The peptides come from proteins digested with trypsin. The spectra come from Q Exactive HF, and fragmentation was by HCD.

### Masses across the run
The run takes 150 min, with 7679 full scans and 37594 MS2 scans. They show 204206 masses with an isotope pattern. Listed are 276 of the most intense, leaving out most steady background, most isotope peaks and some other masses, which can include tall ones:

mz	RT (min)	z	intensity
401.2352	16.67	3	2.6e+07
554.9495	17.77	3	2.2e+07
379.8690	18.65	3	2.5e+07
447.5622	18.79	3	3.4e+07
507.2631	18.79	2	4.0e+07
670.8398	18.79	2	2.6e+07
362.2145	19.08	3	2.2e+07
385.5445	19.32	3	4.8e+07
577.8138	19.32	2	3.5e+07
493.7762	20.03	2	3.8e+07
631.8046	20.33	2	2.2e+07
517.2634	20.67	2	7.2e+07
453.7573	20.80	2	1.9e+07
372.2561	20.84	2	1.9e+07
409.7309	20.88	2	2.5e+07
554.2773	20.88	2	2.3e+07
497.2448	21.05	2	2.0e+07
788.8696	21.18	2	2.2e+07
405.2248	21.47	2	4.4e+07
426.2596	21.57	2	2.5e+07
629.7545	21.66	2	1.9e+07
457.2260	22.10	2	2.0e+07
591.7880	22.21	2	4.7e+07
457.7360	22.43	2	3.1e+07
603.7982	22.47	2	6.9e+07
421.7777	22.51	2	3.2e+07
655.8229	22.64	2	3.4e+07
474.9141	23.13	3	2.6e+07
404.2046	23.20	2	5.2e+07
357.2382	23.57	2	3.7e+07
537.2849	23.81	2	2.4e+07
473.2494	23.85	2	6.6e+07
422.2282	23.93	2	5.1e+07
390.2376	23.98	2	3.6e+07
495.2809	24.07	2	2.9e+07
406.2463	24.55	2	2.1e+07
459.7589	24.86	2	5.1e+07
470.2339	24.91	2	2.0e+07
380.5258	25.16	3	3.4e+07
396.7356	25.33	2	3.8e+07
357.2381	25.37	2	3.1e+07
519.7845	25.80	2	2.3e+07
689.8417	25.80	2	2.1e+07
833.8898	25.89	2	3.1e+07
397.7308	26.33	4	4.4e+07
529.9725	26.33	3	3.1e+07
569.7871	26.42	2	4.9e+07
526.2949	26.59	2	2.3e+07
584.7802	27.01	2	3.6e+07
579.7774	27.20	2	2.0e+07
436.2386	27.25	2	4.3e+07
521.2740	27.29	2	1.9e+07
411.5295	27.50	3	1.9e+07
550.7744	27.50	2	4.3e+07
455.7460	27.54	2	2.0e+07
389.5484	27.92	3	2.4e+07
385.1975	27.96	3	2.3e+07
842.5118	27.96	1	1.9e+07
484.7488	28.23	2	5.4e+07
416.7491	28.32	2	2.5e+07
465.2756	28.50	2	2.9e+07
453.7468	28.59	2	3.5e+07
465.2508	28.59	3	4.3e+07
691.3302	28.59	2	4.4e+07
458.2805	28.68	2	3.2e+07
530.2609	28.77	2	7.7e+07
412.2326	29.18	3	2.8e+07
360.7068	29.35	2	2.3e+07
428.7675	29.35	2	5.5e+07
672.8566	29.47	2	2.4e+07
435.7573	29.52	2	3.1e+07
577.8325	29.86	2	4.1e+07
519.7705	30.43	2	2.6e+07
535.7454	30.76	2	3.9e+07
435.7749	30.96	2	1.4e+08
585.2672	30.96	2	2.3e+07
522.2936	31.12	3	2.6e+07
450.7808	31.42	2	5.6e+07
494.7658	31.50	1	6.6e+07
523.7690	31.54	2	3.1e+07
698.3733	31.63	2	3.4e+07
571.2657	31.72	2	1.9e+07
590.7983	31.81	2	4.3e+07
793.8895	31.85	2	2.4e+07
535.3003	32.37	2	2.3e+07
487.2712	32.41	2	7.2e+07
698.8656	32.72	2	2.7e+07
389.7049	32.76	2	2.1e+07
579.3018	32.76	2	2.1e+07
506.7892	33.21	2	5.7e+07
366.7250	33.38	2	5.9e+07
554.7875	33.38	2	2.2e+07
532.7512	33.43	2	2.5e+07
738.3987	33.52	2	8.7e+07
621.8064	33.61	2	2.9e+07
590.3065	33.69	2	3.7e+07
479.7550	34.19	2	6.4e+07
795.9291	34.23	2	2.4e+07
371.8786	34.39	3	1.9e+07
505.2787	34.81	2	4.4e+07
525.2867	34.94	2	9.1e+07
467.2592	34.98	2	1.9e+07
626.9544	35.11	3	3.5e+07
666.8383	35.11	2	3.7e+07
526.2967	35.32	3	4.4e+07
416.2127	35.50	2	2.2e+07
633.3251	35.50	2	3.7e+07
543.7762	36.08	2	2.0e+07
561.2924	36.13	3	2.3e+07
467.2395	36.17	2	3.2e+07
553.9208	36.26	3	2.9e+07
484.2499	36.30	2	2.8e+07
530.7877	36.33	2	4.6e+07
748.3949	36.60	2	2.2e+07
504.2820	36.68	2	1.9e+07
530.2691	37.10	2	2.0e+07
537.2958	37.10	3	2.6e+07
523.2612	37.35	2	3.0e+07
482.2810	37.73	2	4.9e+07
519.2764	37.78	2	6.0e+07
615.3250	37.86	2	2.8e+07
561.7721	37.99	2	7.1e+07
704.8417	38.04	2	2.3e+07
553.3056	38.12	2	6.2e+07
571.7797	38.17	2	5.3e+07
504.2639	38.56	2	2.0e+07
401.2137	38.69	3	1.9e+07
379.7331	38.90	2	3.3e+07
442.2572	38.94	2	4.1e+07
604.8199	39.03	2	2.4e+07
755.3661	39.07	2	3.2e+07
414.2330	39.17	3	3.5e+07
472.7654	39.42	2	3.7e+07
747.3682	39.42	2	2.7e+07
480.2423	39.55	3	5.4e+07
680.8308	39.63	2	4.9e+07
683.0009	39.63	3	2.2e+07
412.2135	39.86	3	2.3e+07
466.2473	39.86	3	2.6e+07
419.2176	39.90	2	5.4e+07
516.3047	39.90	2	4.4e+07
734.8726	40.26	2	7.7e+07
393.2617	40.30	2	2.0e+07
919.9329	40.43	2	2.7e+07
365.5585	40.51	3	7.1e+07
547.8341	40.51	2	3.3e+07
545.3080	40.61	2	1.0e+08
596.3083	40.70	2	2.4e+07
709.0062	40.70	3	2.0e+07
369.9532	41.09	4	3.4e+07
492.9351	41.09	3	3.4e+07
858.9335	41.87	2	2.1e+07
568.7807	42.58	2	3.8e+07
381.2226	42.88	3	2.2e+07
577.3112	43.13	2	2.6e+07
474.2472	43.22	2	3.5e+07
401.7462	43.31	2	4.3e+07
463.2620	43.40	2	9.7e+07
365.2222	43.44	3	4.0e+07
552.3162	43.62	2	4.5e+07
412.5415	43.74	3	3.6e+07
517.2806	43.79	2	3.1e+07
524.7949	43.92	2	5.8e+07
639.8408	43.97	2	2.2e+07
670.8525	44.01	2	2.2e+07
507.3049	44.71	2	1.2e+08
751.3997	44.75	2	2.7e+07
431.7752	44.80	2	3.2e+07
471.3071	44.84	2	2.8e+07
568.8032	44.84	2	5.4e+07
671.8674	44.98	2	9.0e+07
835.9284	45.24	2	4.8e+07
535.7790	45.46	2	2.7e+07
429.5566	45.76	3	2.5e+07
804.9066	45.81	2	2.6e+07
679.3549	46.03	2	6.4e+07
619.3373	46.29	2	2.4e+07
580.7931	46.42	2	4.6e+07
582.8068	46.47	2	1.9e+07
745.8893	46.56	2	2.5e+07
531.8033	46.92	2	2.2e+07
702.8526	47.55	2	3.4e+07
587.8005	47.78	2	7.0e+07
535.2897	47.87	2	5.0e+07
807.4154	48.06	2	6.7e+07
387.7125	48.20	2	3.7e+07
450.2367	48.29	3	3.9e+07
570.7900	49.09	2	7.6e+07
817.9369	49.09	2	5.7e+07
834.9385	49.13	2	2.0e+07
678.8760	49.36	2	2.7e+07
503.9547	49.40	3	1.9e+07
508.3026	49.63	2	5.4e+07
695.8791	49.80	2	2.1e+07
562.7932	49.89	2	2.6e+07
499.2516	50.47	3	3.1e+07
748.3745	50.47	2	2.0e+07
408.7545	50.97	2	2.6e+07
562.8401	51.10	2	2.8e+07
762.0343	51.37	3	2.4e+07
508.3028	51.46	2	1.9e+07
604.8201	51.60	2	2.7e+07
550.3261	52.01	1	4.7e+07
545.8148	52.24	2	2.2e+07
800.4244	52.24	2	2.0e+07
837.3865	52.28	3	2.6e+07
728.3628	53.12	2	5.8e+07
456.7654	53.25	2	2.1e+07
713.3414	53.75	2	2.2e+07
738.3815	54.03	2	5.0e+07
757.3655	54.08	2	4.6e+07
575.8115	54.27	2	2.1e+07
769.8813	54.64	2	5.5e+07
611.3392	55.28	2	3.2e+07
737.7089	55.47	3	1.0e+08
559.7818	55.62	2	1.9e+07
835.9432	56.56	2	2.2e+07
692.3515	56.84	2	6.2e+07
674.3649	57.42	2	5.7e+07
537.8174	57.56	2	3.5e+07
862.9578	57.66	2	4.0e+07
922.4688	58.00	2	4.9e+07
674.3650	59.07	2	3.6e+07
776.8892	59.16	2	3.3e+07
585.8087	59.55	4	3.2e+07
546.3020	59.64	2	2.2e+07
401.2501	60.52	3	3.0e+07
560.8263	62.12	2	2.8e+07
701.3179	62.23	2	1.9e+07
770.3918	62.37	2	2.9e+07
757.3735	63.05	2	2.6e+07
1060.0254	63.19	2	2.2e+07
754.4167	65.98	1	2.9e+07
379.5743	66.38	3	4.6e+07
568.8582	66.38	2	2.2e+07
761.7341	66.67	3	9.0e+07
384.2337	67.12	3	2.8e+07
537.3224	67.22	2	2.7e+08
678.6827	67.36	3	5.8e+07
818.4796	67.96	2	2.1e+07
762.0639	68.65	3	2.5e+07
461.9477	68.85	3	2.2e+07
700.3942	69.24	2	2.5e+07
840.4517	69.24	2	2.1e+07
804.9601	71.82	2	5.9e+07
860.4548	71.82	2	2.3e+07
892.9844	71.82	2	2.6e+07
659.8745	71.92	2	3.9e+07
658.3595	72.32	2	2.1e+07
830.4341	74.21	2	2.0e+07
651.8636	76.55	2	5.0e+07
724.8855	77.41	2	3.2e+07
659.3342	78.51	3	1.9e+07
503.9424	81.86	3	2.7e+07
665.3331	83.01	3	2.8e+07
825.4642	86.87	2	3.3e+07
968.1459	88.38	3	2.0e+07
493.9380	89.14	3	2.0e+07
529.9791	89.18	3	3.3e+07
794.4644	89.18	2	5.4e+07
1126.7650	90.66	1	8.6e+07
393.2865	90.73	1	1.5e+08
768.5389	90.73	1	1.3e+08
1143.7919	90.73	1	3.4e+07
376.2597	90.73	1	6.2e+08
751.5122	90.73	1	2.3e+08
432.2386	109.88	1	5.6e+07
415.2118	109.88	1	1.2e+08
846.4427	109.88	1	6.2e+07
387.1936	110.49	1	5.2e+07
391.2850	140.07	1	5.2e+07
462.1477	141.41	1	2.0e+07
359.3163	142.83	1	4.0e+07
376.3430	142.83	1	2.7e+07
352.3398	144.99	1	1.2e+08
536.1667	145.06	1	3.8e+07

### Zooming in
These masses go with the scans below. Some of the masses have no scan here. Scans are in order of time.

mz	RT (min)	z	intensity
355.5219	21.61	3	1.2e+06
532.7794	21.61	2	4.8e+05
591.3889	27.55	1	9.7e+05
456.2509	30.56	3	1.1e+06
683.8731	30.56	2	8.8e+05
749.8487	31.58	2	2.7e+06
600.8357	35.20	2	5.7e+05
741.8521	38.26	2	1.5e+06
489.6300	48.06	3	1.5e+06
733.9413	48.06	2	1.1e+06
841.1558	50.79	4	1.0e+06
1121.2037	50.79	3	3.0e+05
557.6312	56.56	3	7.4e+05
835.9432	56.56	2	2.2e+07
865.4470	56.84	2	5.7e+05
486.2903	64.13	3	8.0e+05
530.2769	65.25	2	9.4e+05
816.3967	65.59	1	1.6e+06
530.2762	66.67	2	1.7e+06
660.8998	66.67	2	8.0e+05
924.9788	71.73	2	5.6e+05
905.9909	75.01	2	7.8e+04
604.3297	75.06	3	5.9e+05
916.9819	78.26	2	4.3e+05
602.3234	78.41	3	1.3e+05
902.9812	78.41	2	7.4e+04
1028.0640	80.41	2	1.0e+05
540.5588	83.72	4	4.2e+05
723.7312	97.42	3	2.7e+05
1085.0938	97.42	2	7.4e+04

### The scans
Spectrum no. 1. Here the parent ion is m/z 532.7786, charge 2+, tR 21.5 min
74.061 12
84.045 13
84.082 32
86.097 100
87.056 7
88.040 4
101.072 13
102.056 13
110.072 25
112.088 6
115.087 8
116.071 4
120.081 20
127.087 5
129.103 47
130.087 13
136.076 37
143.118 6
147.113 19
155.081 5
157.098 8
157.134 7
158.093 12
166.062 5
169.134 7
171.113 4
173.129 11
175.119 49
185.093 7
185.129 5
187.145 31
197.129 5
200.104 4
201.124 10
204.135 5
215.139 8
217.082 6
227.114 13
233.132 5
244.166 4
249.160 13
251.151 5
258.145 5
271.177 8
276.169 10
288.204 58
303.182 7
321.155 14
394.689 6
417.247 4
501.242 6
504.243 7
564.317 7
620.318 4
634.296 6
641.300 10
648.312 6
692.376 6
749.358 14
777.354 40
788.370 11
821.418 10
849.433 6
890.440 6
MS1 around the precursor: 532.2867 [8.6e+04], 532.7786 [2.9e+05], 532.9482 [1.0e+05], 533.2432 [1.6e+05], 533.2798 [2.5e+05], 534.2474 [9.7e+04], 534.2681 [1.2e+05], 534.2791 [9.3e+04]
Suggested sequence: SREQFEIR
Confidence in the match: 0.99
Assignments:
immonium E-H2O	84.05
immonium L/I	86.10
immonium Q	101.07
immonium E	102.06
immonium R-NH3	112.09
immonium F	120.08
y1-NH3	158.09
y1	175.12
b2-NH3	227.11
y2-NH3	271.18
y2	288.20
y3	417.25
b4	501.24
y4	564.32
a5	620.32
b5	648.31
y5	692.38
a6	749.36
b6	777.35
y6	821.42
b7	890.44

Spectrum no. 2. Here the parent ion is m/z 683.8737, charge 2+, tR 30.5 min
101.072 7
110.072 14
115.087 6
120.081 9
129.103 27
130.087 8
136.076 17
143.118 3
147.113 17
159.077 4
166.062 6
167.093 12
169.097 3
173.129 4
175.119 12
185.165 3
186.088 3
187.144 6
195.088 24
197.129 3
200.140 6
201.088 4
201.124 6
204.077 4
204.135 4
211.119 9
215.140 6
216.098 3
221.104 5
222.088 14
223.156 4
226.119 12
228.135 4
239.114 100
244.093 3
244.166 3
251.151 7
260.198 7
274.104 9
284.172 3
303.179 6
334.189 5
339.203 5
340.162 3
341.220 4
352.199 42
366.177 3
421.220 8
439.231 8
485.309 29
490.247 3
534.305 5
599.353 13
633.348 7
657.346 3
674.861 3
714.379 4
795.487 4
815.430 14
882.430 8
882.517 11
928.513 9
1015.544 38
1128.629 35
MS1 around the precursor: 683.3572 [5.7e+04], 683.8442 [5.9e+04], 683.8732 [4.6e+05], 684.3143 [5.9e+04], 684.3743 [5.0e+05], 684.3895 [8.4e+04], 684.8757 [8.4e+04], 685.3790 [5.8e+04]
Suggested sequence: THLSITDNPQLK
Confidence in the match: 0.99
Assignments:
immonium Q	101.07
immonium H	110.07
y1-H2O	129.10
y1-NH3	130.09
y1	147.11
int. LS-CO	173.13
int. IT-CO	187.14
int. IT-H2O	197.13
int. LS	201.12
a2	211.12
int. IT	215.14
b2-H2O	221.10
int. HL-CO	223.16
int. PQ	226.12
b2	239.11
int. HL	251.15
y2	260.20
b3-H2O	334.19
int. PQL	339.20
int. NPQ	340.16
b3	352.20
b4-H2O	421.22
b4	439.23
y4	485.31
b9++	490.25
b5-H2O	534.31
y5	599.35
y11++	633.35
precursor-H2O++	674.86
y6	714.38
y7	815.43
b8	882.43
y8	928.51
y9	1015.54
y10	1128.63

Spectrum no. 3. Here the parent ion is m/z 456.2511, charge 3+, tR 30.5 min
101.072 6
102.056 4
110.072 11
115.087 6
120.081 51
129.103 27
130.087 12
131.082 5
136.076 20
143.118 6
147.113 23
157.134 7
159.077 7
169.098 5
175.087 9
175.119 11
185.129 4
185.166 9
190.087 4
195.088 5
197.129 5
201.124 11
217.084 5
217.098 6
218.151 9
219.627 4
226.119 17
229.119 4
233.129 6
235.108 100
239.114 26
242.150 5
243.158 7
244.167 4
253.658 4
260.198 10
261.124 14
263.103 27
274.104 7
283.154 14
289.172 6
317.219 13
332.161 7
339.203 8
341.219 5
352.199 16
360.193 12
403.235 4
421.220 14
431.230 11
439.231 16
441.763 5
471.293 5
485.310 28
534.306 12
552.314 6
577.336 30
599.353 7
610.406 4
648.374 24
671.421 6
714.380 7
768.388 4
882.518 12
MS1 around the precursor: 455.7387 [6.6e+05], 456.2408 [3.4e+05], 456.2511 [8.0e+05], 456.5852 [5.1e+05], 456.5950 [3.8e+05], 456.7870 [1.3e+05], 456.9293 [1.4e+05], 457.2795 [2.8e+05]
The same neutral mass as scan 2, in a different charge state and at about the same time. Recurring here: that scan's b2, b3, b4, y1, y2, y4, y5 and y6.
Suggested sequence: THLSITDNPQLK
Confidence in the match: 0.99
Assignments:
immonium Q	101.07
immonium H	110.07
y1-H2O	129.10
y1-NH3	130.09
y1	147.11
b2	239.11
y4++	243.16
y2	260.20
int. PQL	339.20
b3	352.20
b4-H2O	421.22
b4	439.23
y4	485.31
b5-H2O	534.31
b5	552.31
y5	599.35
y6	714.38
b7	768.39

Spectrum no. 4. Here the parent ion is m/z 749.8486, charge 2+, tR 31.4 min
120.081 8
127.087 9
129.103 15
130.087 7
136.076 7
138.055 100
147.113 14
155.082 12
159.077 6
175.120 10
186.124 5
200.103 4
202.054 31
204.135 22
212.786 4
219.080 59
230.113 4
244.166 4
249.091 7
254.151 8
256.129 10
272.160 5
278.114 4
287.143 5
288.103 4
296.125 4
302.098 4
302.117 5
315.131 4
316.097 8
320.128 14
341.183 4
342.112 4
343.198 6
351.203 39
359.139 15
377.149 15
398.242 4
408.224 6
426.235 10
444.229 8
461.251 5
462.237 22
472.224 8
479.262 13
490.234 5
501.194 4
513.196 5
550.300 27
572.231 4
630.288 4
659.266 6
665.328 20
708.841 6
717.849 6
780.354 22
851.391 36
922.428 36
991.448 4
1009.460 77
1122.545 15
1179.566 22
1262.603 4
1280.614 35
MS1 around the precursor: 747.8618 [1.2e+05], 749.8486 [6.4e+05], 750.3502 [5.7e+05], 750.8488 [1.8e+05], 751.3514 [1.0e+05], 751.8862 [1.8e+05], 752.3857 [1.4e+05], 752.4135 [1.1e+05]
Suggested sequence: AM[Oxidation]TGLSAADDGQFAK
Confidence in the match: 0.99
Assignments:
immonium F	120.08
y1-H2O	129.10
y1-NH3	130.09
y1	147.11
b2-CH4SO	155.08
int. TG	159.08
b2	219.08
int. SAA	230.11
int. M[Oxidation]T	249.09
int. TGL-H2O	254.15
b3-CH4SO	256.13
int. TGL	272.16
int. ADD	302.10
b3-H2O	302.12
b3	320.13
int. LSAA	343.20
b4-H2O	359.14
b4	377.15
b5-CH4SO	426.24
a5	462.24
b5-H2O	472.22
b5	490.23
y5	550.30
b7-H2O	630.29
y6	665.33
precursor-CH4SO++	717.85
y7	780.35
y8	851.39
y9	922.43
y10-H2O	991.45
y10	1009.46
y11	1122.55
y12	1179.57
y13-H2O	1262.60
y13	1280.61

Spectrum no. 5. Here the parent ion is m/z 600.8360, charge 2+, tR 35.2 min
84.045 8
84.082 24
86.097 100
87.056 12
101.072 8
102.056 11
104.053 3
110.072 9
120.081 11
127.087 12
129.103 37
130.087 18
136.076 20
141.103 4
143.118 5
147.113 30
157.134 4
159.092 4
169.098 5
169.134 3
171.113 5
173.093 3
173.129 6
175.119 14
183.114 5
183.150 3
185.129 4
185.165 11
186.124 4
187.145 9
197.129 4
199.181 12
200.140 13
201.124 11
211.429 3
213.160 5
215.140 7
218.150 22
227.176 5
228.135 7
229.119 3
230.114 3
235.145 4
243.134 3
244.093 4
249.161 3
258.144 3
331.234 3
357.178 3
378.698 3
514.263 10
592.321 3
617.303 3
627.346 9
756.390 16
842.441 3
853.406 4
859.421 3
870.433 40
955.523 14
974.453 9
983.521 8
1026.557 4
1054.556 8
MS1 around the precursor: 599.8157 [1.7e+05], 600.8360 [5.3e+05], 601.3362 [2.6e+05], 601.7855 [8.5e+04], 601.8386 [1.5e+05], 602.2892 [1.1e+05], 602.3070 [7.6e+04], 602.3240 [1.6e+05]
Suggested sequence: RLEDLENIAK
Confidence in the match: 0.95
Assignments:
immonium E-H2O	84.05
immonium K-NH3	84.08
immonium L/I	86.10
immonium N	87.06
immonium E	102.06
y1-H2O	129.10
y1-NH3	130.09
y1	147.11
int. IA-CO	157.13
int. IA	185.13
y2-H2O	200.14
y2-NH3	201.12
int. LE-CO	215.14
y2	218.15
int. NI	228.14
int. DL	229.12
int. LE	243.13
int. EN	244.09
y3	331.23
int. LEN	357.18
b6++	378.70
b4	514.26
precursor-NH3++	592.32
b5	627.35
b6	756.39
a7	842.44
b7-NH3	853.41
b7	870.43
a8	955.52
b8	983.52
y9-H2O	1026.56
b9	1054.56

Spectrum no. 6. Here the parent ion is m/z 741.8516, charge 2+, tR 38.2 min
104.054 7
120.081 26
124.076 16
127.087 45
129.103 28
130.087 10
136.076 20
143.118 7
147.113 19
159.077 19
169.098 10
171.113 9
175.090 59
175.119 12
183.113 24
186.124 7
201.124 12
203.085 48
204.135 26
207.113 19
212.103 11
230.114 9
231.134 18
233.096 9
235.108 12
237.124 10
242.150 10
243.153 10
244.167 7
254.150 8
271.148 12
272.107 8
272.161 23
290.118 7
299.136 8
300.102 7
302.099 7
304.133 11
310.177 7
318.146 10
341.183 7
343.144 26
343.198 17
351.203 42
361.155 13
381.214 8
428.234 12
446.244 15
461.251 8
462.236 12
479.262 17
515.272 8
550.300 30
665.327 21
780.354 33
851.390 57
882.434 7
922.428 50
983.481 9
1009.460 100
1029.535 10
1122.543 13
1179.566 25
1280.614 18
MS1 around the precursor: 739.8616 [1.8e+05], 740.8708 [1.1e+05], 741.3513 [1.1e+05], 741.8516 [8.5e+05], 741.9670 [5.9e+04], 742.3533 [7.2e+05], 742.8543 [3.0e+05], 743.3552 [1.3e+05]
Compared with scan 4, the neutral mass is about 15.99 Da lighter. The peaks in common include that scan's y6, y7, y8, y9, y10, y11, y12 and y13. Moved by the same mass: scan 4's b2 to 203.09, b3 to 304.13, b4 to 361.16.
Suggested sequence: AMTGLSAADDGQFAK
Confidence in the match: 0.99
Assignments:
immonium M	104.05
immonium F	120.08
y1-H2O	129.10
y1-NH3	130.09
int. GL-CO	143.12
y1	147.11
int. TG	159.08
int. GL	171.11
a2	175.09
y2-NH3	201.12
b2	203.09
int. SAA-H2O	212.10
int. SAA	230.11
int. MT	233.10
int. TGL-H2O	254.15
int. MTG-H2O	272.11
int. TGL	272.16
int. MTG	290.12
int. ADD	302.10
b3	304.13
b4-H2O	343.14
int. LSAA	343.20
b4	361.16
y5	550.30
y6	665.33
y7	780.35
y8	851.39
y9	922.43
y10	1009.46
y11	1122.54
y12	1179.57
y13	1280.61

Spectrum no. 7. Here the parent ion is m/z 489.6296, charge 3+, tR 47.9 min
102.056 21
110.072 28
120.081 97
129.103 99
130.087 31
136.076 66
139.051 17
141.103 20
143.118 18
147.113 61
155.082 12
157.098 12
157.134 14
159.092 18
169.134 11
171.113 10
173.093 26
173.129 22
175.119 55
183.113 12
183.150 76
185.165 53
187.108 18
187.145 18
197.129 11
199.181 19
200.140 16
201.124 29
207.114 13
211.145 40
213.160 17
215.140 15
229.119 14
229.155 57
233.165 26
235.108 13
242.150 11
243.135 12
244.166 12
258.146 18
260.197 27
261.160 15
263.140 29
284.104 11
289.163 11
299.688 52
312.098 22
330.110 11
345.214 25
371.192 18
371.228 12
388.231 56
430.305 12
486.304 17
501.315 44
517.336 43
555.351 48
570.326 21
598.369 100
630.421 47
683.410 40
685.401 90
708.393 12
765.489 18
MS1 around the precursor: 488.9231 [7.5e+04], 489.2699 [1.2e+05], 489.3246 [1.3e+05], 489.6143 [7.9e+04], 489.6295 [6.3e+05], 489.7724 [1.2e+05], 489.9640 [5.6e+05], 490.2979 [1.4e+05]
Suggested sequence: AKLEQLVSPIVNR
Confidence in the match: 0.99
Assignments:
immonium E	102.06
y1	175.12
b2-NH3	183.11
b2	200.14
y2	289.16
y5++	299.69
int. LEQ	371.19
int. KLE	371.23
y3	388.23
y4	501.32
b5	570.33
y5	598.37
b6	683.41
y6	685.40

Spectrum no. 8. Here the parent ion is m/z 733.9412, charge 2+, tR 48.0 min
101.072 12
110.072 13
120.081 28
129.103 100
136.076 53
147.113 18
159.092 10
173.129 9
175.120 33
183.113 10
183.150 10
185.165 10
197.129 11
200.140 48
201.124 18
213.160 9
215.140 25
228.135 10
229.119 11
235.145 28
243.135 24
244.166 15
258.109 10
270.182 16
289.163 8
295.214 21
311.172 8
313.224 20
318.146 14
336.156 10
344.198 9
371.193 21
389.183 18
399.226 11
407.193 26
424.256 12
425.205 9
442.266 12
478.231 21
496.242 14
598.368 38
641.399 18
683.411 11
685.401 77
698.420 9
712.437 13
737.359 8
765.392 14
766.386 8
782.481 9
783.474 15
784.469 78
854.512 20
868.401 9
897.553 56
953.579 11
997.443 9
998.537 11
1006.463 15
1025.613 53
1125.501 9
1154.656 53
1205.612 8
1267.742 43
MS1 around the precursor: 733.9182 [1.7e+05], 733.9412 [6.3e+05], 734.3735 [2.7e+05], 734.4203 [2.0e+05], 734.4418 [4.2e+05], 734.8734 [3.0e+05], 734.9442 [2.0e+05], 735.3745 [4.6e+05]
Same neutral mass as scan 7, at another charge and at about the same time. The peaks in common include scan 7's b2, b6, y1, y2, y5 and y6.
Suggested sequence: AKLEQLVSPIVNR
Confidence in the match: 0.99
Assignments:
immonium Q	101.07
y1	175.12
b2-NH3	183.11
int. LV-CO	185.17
b2	200.14
int. LV	213.16
int. LE-CO	215.14
int. LE	243.14
int. EQ	258.11
y2	289.16
b3-H2O	295.21
b3	313.22
int. LEQ	371.19
b4-H2O	424.26
b4	442.27
y5	598.37
b6	683.41
y6	685.40
y12++	698.42
b7	782.48
y7	784.47
y8	897.55
y9	1025.61
y10	1154.66
y11	1267.74

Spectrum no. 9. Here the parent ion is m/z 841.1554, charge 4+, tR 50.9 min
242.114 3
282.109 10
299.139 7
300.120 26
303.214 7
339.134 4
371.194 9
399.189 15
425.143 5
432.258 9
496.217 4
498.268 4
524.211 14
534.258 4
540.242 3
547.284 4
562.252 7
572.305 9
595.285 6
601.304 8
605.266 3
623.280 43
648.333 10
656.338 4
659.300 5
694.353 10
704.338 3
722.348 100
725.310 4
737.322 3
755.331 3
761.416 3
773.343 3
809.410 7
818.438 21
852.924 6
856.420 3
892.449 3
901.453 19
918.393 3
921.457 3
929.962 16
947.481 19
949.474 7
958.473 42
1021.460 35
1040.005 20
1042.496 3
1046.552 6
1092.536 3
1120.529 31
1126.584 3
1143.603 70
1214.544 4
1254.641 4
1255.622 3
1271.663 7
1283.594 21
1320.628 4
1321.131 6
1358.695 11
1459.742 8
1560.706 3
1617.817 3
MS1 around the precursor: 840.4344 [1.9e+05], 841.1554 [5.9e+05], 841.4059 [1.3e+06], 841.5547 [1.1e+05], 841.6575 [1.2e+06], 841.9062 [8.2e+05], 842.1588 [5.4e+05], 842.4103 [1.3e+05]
Suggested sequence: HGDDVVVPSDVYYGGPSGTTSQPVEGLTDEKR
Confidence in the match: 0.99
Assignments:
int. GPS	242.11
int. PSD-H2O	282.11
int. PSD	300.12
y2	303.21
int. VPSD	399.19
b4	425.14
y3	432.26
a5	496.22
b5	524.21
y4	547.28
int. PSDVY	562.25
y10++	572.31
a6	595.29
y17+++	601.30
b6-H2O	605.27
b6	623.28
y5	648.33
a7	694.35
b7-H2O	704.34
b7	722.35
y6	761.42
y15++	809.41
y7	818.44
y16++	852.92
y17-H2O++	892.45
y17++	901.45
y18-NH3++	921.46
y18++	929.96
y8	947.48
y19-H2O++	949.47
y19++	958.47
b10	1021.46
y20++	1040.01
y9	1046.55
a11	1092.54
b11	1120.53
y10-NH3	1126.58
y10	1143.60
y11-NH3	1254.64
y11	1271.66
b12	1283.59
y25++	1320.63
y25++ isotope	1321.13
y12	1358.70
y13	1459.74
b15	1560.71
y15	1617.82

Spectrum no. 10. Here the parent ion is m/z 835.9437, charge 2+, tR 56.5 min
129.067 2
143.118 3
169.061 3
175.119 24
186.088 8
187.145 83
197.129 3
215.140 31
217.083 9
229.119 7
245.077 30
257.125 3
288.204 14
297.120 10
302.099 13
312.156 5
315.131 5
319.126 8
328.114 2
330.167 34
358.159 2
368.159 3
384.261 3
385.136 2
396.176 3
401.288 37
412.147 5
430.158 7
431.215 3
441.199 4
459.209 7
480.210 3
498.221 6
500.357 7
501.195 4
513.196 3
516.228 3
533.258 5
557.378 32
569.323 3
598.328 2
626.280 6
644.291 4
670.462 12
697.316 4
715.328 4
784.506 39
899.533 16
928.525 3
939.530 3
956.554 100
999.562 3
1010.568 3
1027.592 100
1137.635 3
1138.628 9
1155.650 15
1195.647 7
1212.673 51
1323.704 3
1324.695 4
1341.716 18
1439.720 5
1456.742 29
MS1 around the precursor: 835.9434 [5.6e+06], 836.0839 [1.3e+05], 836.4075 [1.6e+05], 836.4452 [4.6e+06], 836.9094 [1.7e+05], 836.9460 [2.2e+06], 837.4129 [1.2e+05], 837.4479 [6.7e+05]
Suggested sequence: TLDEGQAGDNLGVLLR
Confidence in the match: 0.99
Assignments:
int. AG	129.07
y1	175.12
int. GQ	186.09
a2	187.15
b2-H2O	197.13
b2	215.14
int. DE-CO	217.08
int. LD	229.12
int. DE	245.08
int. GQA	257.13
y2	288.20
int. EGQ-H2O	297.12
int. DEG	302.10
b3-H2O	312.16
int. EGQ	315.13
b3	330.17
int. LDE	358.16
y3-NH3	384.26
y3	401.29
int. DEGQ	430.16
a4	431.22
b4-H2O	441.20
b4	459.21
b5-H2O	498.22
y4	500.36
b5	516.23
y5	557.38
y11-H2O++	569.32
y12-NH3++	598.33
b6-H2O	626.28
b6	644.29
y6	670.46
b7-H2O	697.32
b7	715.33
y7	784.51
y8	899.53
y9-NH3	939.53
y9	956.55
y10-NH3	1010.57
y10	1027.59
y11-H2O	1137.64
y11-NH3	1138.63
y11	1155.65
y12-NH3	1195.65
y12	1212.67
y13-H2O	1323.70
y13-NH3	1324.70
y13	1341.72
y14-NH3	1439.72
y14	1456.74

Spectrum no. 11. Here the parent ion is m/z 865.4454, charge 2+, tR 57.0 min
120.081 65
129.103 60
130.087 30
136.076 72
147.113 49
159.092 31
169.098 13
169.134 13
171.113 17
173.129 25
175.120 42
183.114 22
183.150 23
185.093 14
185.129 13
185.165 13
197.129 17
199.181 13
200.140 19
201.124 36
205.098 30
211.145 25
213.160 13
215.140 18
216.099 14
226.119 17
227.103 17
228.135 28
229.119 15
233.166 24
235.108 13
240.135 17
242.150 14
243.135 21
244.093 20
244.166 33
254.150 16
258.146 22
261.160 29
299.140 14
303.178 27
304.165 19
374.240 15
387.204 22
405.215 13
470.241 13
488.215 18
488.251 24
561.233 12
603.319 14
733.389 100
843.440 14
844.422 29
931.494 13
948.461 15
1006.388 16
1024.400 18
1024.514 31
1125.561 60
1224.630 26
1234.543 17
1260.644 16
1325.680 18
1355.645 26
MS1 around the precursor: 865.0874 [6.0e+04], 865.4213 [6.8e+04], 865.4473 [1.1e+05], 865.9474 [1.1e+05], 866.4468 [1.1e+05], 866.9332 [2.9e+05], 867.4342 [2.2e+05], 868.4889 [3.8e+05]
Suggested sequence: FGVTTVTYQPFDQVK
Confidence in the match: 0.99
Assignments:
immonium F	120.08
y1-H2O	129.10
y1-NH3	130.09
immonium Y	136.08
y1	147.11
b2	205.10
int. GVT-H2O	240.14
int. GVT	258.15
b3	304.17
y3	374.24
b4-H2O	387.20
b4	405.22
int. QPFD	488.22
b5-H2O	488.25
y6	733.39
y7-H2O	843.44
y7-NH3	844.42
y8	1024.51
y9	1125.56
y10	1224.63
y11	1325.68

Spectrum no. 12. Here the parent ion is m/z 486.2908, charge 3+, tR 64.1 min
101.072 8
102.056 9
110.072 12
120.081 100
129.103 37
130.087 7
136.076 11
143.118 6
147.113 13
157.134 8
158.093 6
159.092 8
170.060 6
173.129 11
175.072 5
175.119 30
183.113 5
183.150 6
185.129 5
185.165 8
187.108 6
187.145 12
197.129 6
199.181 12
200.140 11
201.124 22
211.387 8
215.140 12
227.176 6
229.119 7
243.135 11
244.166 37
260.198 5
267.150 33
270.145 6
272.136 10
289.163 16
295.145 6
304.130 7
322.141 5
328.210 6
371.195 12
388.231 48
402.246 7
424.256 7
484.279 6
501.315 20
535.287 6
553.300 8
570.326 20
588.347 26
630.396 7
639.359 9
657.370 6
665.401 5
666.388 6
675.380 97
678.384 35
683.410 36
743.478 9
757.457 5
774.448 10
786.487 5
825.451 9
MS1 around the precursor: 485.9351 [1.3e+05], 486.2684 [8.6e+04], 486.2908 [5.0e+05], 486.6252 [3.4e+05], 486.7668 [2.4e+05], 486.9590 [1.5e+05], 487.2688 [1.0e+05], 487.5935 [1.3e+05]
Suggested sequence: AKLEQLVSSIVNR
Confidence in the match: 0.75
Close rivals: none of these (0.25)
Assignments:
immonium Q	101.07
immonium E	102.06
y1-NH3	158.09
y1	175.12
b2-NH3	183.11
b2	200.14
y2-NH3	272.14
y2	289.16
int. LEQ	371.20
y3	388.23
b4-H2O	424.26
int. LEQL	484.28
y4	501.32
b5-NH3	553.30
b5	570.33
y5	588.35
y6-H2O	657.37
b6-H2O	665.40
b6-NH3	666.39
y6	675.38
b6	683.41
y7	774.45

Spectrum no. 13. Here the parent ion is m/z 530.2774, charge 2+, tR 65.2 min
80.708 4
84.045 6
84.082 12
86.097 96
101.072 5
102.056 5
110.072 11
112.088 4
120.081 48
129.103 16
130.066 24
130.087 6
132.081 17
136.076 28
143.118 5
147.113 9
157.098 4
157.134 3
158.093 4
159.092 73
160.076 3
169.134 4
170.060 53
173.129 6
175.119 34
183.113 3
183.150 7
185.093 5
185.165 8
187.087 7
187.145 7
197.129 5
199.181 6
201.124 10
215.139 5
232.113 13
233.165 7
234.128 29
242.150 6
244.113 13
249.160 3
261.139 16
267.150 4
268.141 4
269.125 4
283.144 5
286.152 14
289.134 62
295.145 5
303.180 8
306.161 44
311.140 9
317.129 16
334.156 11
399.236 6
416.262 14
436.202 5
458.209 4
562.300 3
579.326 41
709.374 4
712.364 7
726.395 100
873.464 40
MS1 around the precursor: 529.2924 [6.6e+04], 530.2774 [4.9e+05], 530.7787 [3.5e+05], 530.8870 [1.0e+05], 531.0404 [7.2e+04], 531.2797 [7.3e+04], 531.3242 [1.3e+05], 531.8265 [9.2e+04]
Suggested sequence: WFFYIQR
Confidence in the match: 0.99
Assignments:
immonium Q-NH3	84.05
immonium L/I	86.10
immonium Q	101.07
immonium R-NH3	112.09
immonium F	120.08
immonium Y	136.08
y1-NH3	158.09
immonium W	159.09
y1	175.12
int. IQ	242.15
int. FF-CO	267.15
int. FY-CO	283.14
y2-NH3	286.15
int. FF	295.15
y2	303.18
a2	306.16
int. FY	311.14
b2	334.16
y3-NH3	399.24
y3	416.26
int. FFY	458.21
y4-NH3	562.30
y4	579.33
y5-NH3	709.37
y5	726.40
y6	873.46

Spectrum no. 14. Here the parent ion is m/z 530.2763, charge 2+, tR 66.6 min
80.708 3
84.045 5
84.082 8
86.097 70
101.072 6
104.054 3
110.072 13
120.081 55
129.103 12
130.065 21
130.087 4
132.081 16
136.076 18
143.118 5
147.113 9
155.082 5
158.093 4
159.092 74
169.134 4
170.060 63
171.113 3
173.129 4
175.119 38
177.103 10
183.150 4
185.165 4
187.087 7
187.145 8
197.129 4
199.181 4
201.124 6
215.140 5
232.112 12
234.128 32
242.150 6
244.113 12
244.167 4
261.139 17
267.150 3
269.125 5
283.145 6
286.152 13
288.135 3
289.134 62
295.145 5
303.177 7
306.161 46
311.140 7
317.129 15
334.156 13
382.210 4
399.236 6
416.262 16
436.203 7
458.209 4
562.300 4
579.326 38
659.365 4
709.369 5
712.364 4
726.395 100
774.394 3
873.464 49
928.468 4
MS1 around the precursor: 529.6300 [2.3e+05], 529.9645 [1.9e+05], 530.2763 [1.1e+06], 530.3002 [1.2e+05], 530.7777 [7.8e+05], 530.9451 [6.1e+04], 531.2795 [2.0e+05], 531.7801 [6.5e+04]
The same precursor as scan 13. Recurring here: scan 13's b2, y1, y2, y3, y4, y5 and y6.
Suggested sequence: WFFYIQR
Confidence in the match: 0.99
Assignments:
immonium Q-NH3	84.05
immonium L/I	86.10
immonium Q	101.07
immonium F	120.08
immonium Y	136.08
y1-NH3	158.09
immonium W	159.09
y1	175.12
int. IQ	242.15
int. FF-CO	267.15
int. FY-CO	283.15
y2-NH3	286.15
int. FF	295.15
y2	303.18
a2	306.16
int. FY	311.14
b2	334.16
y3-NH3	399.24
y3	416.26
int. FFY	458.21
y4-NH3	562.30
y4	579.33
y5-NH3	709.37
y5	726.40
y6	873.46

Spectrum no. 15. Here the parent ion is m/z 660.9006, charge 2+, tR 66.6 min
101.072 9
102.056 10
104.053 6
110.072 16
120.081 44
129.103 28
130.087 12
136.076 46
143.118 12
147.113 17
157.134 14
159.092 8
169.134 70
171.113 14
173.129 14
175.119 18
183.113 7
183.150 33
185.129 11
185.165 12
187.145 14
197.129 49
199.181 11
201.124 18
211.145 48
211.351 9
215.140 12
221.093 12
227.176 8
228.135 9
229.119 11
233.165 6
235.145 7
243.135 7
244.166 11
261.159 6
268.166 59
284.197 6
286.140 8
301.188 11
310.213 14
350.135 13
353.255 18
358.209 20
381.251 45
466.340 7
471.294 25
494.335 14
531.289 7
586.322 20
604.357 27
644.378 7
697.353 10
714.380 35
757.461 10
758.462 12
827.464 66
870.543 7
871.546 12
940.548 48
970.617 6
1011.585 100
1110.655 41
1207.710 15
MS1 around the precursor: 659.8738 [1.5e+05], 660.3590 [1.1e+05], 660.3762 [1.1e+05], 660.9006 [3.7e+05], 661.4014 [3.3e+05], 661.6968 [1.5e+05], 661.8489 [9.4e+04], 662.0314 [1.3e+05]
Suggested sequence: IPVALLQDLGGPK
Confidence in the match: 0.99
Assignments:
immonium Q	101.07
y1-H2O	129.10
y1-NH3	130.09
int. VA-CO	143.12
y1	147.11
int. AL-CO	157.13
int. PV-CO	169.13
int. VA	171.11
a2	183.15
int. AL	185.13
int. PV	197.13
int. LL-CO	199.18
int. DL-CO	201.12
b2	211.15
int. LL	227.18
int. LGG	228.14
int. DL	229.12
y2	244.17
int. PVA	268.17
int. VAL	284.20
int. DLG	286.14
y3	301.19
b3	310.21
a4	353.26
y4	358.21
b4	381.25
a5	466.34
y5	471.29
b5	494.34
y6	586.32
y12++	604.36
y7-NH3	697.35
y7	714.38
y8	827.46
y9	940.55
y10	1011.59
y11	1110.66
y12	1207.71

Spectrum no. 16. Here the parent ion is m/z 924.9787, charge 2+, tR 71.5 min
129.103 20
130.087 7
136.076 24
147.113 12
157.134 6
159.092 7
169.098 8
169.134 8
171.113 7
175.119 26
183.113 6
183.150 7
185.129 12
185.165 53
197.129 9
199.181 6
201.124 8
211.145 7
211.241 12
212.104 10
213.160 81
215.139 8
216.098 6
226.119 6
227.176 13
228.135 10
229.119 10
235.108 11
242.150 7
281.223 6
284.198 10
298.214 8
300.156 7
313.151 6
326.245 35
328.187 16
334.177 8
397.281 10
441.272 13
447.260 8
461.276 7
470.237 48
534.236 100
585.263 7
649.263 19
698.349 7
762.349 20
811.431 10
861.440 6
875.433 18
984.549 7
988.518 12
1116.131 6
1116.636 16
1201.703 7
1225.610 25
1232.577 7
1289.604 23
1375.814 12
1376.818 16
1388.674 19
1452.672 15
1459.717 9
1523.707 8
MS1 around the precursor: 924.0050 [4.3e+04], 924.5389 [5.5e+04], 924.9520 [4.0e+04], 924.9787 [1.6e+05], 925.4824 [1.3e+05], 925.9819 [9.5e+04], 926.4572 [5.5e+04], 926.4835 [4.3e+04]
Suggested sequence: VLLAYGDELLLDPM[Oxidation]DR
Confidence in the match: 0.98
Assignments:
immonium Y	136.08
int. LA-CO	157.13
y1	175.12
int. LA	185.13
a2	185.17
int. LL-CO	199.18
int. LD-CO	201.12
b2	213.16
int. LL	227.18
int. LD	229.12
int. AY	235.11
int. LLA	298.21
b3	326.25
b4	397.28
int. LLAY	461.28
y4-CH4SO	470.24
y4	534.24
y5-CH4SO	585.26
y5	649.26
y6-CH4SO	698.35
y6	762.35
y7-CH4SO	811.43
b8	861.44
y7	875.43
y8	988.52
y11-CH4SO	1225.61
y10	1232.58
y11	1289.60
y12-CH4SO	1388.67
y12	1452.67
y13-CH4SO	1459.72
y13	1523.71

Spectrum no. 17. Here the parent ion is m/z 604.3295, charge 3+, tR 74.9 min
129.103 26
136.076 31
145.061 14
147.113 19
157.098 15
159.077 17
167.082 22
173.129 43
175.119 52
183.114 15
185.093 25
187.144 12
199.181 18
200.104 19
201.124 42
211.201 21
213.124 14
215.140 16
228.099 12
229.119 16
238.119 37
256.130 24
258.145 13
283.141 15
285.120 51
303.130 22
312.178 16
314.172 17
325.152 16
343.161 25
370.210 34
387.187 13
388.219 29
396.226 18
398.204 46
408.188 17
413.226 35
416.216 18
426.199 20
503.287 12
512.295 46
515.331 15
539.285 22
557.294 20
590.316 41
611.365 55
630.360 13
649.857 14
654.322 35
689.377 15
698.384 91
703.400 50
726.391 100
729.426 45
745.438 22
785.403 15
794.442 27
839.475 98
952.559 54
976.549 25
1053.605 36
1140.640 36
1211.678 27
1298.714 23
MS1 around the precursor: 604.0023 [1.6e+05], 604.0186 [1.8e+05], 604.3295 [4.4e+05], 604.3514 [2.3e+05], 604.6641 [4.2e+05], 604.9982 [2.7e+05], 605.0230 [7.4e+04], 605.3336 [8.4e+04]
Suggested sequence: SGTGLPSASTLIDVVTHR
Confidence in the match: 0.99
Assignments:
b2	145.06
int. PS-CO	157.10
int. GT	159.08
int. PS-H2O	167.08
int. VT-CO	173.13
y1	175.12
int. VT-H2O	183.11
int. PS	185.09
int. TL-CO	187.14
int. VT	201.12
int. TL	215.14
b3-H2O	228.10
int. ID	229.12
int. PSA-H2O	238.12
int. PSA	256.13
b4-H2O	285.12
b4	303.13
y2	312.18
int. DVV	314.17
int. PSAS	343.16
a5	388.22
b5-H2O	398.20
y3	413.23
b5	416.22
y4	512.30
int. PSASTL	557.29
y5	611.37
y12++	649.86
y13-H2O++	689.38
y13++	698.38
y6	726.39
y7	839.48
y8	952.56
y9	1053.61
y10	1140.64
y11	1211.68
y12	1298.71

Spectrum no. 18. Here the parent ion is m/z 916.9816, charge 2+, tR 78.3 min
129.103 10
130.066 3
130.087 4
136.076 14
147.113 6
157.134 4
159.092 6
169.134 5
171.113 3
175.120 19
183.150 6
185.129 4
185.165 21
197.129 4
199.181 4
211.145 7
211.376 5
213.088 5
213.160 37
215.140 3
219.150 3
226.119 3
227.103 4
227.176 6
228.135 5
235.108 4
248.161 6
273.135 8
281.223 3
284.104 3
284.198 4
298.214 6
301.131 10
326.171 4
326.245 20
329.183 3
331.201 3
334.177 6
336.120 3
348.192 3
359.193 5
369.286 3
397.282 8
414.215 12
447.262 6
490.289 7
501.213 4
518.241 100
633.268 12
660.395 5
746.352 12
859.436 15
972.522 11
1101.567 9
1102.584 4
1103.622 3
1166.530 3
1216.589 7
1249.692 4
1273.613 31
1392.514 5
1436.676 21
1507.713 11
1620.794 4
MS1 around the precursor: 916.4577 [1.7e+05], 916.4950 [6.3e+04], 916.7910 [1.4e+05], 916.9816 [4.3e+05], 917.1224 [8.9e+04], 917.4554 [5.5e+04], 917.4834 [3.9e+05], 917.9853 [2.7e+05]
Compared with scan 16, the neutral mass is about 15.99 Da lighter. Shared peaks include scan 16's b2, b3, b4 and y1. Shifted by that mass: that scan's y4 to 518.24, y5 to 633.27, y6 to 746.35, y7 to 859.44, y8 to 972.52.
Suggested sequence: VLLAYGDELLLDPMDR
Confidence in the match: 0.99
Assignments:
immonium Y	136.08
int. LA-CO	157.13
y1	175.12
int. LA	185.13
a2	185.17
int. LL-CO	199.18
int. DP	213.09
b2	213.16
int. LL	227.18
int. AY	235.11
int. LLA	298.21
int. LDP	326.17
b3	326.25
int. YGD	336.12
int. LAY	348.19
a4	369.29
b4	397.28
y4-NH3	501.21
y4	518.24
y5	633.27
y6	746.35
y7	859.44
y8	972.52
y9	1101.57
y10	1216.59
y11	1273.61
y12	1436.68
y13	1507.71
y14	1620.79

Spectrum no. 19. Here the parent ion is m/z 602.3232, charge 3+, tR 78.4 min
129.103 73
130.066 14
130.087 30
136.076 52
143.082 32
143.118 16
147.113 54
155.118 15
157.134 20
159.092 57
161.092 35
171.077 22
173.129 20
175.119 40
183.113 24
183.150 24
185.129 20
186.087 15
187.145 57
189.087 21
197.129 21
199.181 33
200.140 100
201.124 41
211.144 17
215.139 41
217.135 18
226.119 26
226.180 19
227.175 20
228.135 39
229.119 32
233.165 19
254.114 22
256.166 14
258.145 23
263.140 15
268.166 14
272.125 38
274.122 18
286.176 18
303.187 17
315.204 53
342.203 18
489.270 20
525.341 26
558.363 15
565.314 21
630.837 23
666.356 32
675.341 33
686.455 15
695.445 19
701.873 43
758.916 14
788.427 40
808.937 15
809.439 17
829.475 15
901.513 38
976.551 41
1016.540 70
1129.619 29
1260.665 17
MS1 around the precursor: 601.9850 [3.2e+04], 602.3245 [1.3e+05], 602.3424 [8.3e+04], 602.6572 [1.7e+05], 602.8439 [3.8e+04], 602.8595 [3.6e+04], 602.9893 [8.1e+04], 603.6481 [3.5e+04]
Suggested sequence: STTLAAMIDLINREEK
Confidence in the match: 0.99
Assignments:
y1-H2O	129.10
y1-NH3	130.09
y1	147.11
a2	161.09
b2-H2O	171.08
b2	189.09
int. LAA	256.17
y2-H2O	258.15
int. TLA-H2O	268.17
b3-H2O	272.13
int. AAM	274.12
int. TLA	286.18
int. IDL	342.20
y9++	565.31
y10++	630.84
y11++	666.36
y5	675.34
y12++	701.87
y6	788.43
y14++	808.94
y14++ isotope	809.44
y7	901.51
y8	1016.54
y9	1129.62
y10	1260.67

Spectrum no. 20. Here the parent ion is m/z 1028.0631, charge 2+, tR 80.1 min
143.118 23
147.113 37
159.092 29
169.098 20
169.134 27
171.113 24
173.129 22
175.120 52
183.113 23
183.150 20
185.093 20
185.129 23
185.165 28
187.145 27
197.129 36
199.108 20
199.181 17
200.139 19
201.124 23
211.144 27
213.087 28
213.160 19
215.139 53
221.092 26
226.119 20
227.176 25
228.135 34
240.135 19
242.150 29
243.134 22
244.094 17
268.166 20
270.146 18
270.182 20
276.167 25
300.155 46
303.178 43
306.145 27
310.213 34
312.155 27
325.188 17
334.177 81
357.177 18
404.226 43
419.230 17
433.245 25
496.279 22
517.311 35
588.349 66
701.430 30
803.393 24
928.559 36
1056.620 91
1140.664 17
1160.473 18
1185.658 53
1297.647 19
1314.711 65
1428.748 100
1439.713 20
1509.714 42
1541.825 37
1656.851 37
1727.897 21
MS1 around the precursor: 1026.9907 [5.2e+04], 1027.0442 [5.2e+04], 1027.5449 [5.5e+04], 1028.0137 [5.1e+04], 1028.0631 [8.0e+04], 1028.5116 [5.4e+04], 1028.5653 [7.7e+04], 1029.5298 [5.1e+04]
Suggested sequence: LTLADLNEEGANLLALQTR
Confidence in the match: 0.99
Assignments:
y1	175.12
int. LA	185.13
a2	187.15
b2-H2O	197.13
int. LL-CO	199.18
int. LN-CO	200.14
b2	215.14
int. LL	227.18
int. LN	228.14
int. LQ	242.15
int. NE	244.09
y2	276.17
int. LAD	300.16
b3-H2O	310.21
int. LNE	357.18
y3	404.23
b5-H2O	496.28
y4	517.31
y5	588.35
y6	701.43
y8	928.56
y10	1056.62
y11	1185.66
y12	1314.71
y13	1428.75
y14	1541.83
y15	1656.85
y16	1727.90

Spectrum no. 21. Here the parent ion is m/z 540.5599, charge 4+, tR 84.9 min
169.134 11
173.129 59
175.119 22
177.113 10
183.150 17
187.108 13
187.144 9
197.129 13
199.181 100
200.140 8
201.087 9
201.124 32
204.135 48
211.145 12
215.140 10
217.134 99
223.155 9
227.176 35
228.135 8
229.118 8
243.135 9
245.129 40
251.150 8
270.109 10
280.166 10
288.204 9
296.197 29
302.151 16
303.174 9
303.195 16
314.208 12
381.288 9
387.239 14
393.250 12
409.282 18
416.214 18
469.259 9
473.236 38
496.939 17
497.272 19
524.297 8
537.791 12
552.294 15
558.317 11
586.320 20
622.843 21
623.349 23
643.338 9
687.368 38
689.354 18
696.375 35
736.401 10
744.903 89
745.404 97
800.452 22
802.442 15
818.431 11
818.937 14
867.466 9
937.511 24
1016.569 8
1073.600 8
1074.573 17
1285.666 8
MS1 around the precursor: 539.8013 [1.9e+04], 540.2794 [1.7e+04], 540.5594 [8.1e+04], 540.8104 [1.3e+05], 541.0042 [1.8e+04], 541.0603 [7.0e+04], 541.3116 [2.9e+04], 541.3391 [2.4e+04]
Suggested sequence: unidentified

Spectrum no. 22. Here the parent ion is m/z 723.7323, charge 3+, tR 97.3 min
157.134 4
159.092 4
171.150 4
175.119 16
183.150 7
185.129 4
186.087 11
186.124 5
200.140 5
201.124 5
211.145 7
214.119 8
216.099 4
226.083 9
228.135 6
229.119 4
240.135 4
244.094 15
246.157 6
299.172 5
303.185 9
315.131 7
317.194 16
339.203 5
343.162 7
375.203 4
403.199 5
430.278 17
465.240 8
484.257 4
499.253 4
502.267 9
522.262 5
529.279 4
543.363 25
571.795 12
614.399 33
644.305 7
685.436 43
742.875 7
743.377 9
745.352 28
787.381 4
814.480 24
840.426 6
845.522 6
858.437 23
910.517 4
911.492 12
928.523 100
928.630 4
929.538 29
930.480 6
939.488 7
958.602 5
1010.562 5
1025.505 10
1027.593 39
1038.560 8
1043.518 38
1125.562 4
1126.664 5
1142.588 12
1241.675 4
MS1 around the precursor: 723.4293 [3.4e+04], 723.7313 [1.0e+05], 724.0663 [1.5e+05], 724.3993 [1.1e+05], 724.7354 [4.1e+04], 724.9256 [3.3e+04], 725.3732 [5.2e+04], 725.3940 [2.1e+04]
Suggested sequence: TPGFVGADLANVVNEAALLAAR
Confidence in the match: 0.99
Assignments:
int. LA-CO	157.13
y1	175.12
int. LA	185.13
int. AN	186.09
int. NV-CO	186.12
int. DL-CO	201.12
int. NV	214.12
int. NE-CO	216.10
int. NE-H2O	226.08
a3	228.14
int. DL	229.12
int. NE	244.09
y2	246.16
int. LAN	299.17
int. NEA	315.13
y3	317.19
int. VNE	343.16
a4	375.20
b4	403.20
y4	430.28
b5-H2O	484.26
b5	502.27
int. PGFVGA	529.28
y5	543.36
y6	614.40
y7	685.44
b8	745.35
y8	814.48
b9-H2O	840.43
b9	858.44
y9-H2O	910.52
y9-NH3	911.49
y9	928.52
y10-NH3	1010.56
b11-H2O	1025.51
y10	1027.59
b11	1043.52
b12-NH3	1125.56
y11	1126.66
b12	1142.59

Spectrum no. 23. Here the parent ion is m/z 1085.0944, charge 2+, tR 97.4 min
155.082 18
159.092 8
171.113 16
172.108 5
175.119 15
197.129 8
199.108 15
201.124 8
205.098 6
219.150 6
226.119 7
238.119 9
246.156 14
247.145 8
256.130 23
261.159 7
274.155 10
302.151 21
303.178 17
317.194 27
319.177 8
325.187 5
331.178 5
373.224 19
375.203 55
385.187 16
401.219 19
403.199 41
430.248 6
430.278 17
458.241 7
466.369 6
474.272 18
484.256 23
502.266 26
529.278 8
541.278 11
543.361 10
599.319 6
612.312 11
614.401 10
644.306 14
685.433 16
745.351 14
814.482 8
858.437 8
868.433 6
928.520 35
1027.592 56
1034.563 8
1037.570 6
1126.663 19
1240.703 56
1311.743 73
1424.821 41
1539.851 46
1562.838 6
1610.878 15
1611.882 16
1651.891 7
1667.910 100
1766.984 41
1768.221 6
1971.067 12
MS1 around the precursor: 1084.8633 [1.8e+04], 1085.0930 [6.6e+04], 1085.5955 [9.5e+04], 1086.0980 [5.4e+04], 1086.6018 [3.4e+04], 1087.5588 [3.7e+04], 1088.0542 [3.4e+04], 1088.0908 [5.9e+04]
The same neutral mass as scan 22, in a different charge state and at about the same time. Shared peaks include scan 22's y4, y5, y6, y7, y8, y9, y10 and y11.
Suggested sequence: TPGFVGADLANVVNEAALLAAR
Confidence in the match: 0.99
Assignments:
int. PG	155.08
a2	171.11
y1	175.12
b2	199.11
int. GF	205.10
int. FV-CO	219.15
b3-H2O	238.12
y2	246.16
int. FV	247.15
b3	256.13
int. PGF	302.15
y3	317.19
a4	375.20
b4-H2O	385.19
int. PGFV	401.22
b4	403.20
y4	430.28
int. PGFVG	458.24
a5	474.27
b5-H2O	484.26
b5	502.27
int. PGFVGA	529.28
b6-H2O	541.28
y5	543.36
b7-H2O	612.31
y6	614.40
y7	685.43
b8	745.35
y8	814.48
b9	858.44
y9	928.52
y10	1027.59
y21++	1034.56
y11	1126.66
y12	1240.70
y13	1311.74
y14	1424.82
y15	1539.85
y16	1610.88
y16 isotope	1611.88
y17	1667.91
y18	1766.98
y20	1971.07

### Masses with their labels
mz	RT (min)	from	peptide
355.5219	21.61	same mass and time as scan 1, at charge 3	SREQFEIR
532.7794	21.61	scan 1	SREQFEIR
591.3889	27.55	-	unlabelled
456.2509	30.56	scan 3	THLSITDNPQLK
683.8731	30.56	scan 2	THLSITDNPQLK
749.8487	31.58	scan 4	AM[Oxidation]TGLSAADDGQFAK
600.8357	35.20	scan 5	RLEDLENIAK
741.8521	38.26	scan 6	AMTGLSAADDGQFAK
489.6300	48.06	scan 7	AKLEQLVSPIVNR
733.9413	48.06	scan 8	AKLEQLVSPIVNR
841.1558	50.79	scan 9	HGDDVVVPSDVYYGGPSGTTSQPVEGLTDEKR
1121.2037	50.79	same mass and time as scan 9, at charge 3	HGDDVVVPSDVYYGGPSGTTSQPVEGLTDEKR
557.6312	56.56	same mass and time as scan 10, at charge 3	TLDEGQAGDNLGVLLR
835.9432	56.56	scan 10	TLDEGQAGDNLGVLLR
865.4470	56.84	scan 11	FGVTTVTYQPFDQVK
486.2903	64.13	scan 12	AKLEQLVSSIVNR (uncertain)
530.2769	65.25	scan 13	WFFYIQR
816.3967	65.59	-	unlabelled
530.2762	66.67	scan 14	WFFYIQR
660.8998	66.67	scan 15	IPVALLQDLGGPK
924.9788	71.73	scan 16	VLLAYGDELLLDPM[Oxidation]DR
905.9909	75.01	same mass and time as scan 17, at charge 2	SGTGLPSASTLIDVVTHR
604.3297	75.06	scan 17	SGTGLPSASTLIDVVTHR
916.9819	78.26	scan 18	VLLAYGDELLLDPMDR
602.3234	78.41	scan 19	STTLAAMIDLINREEK
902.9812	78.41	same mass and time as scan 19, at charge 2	STTLAAMIDLINREEK
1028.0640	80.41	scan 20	LTLADLNEEGANLLALQTR
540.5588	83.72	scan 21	unlabelled
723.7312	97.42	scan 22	TPGFVGADLANVVNEAALLAAR
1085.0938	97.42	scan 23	TPGFVGADLANVVNEAALLAAR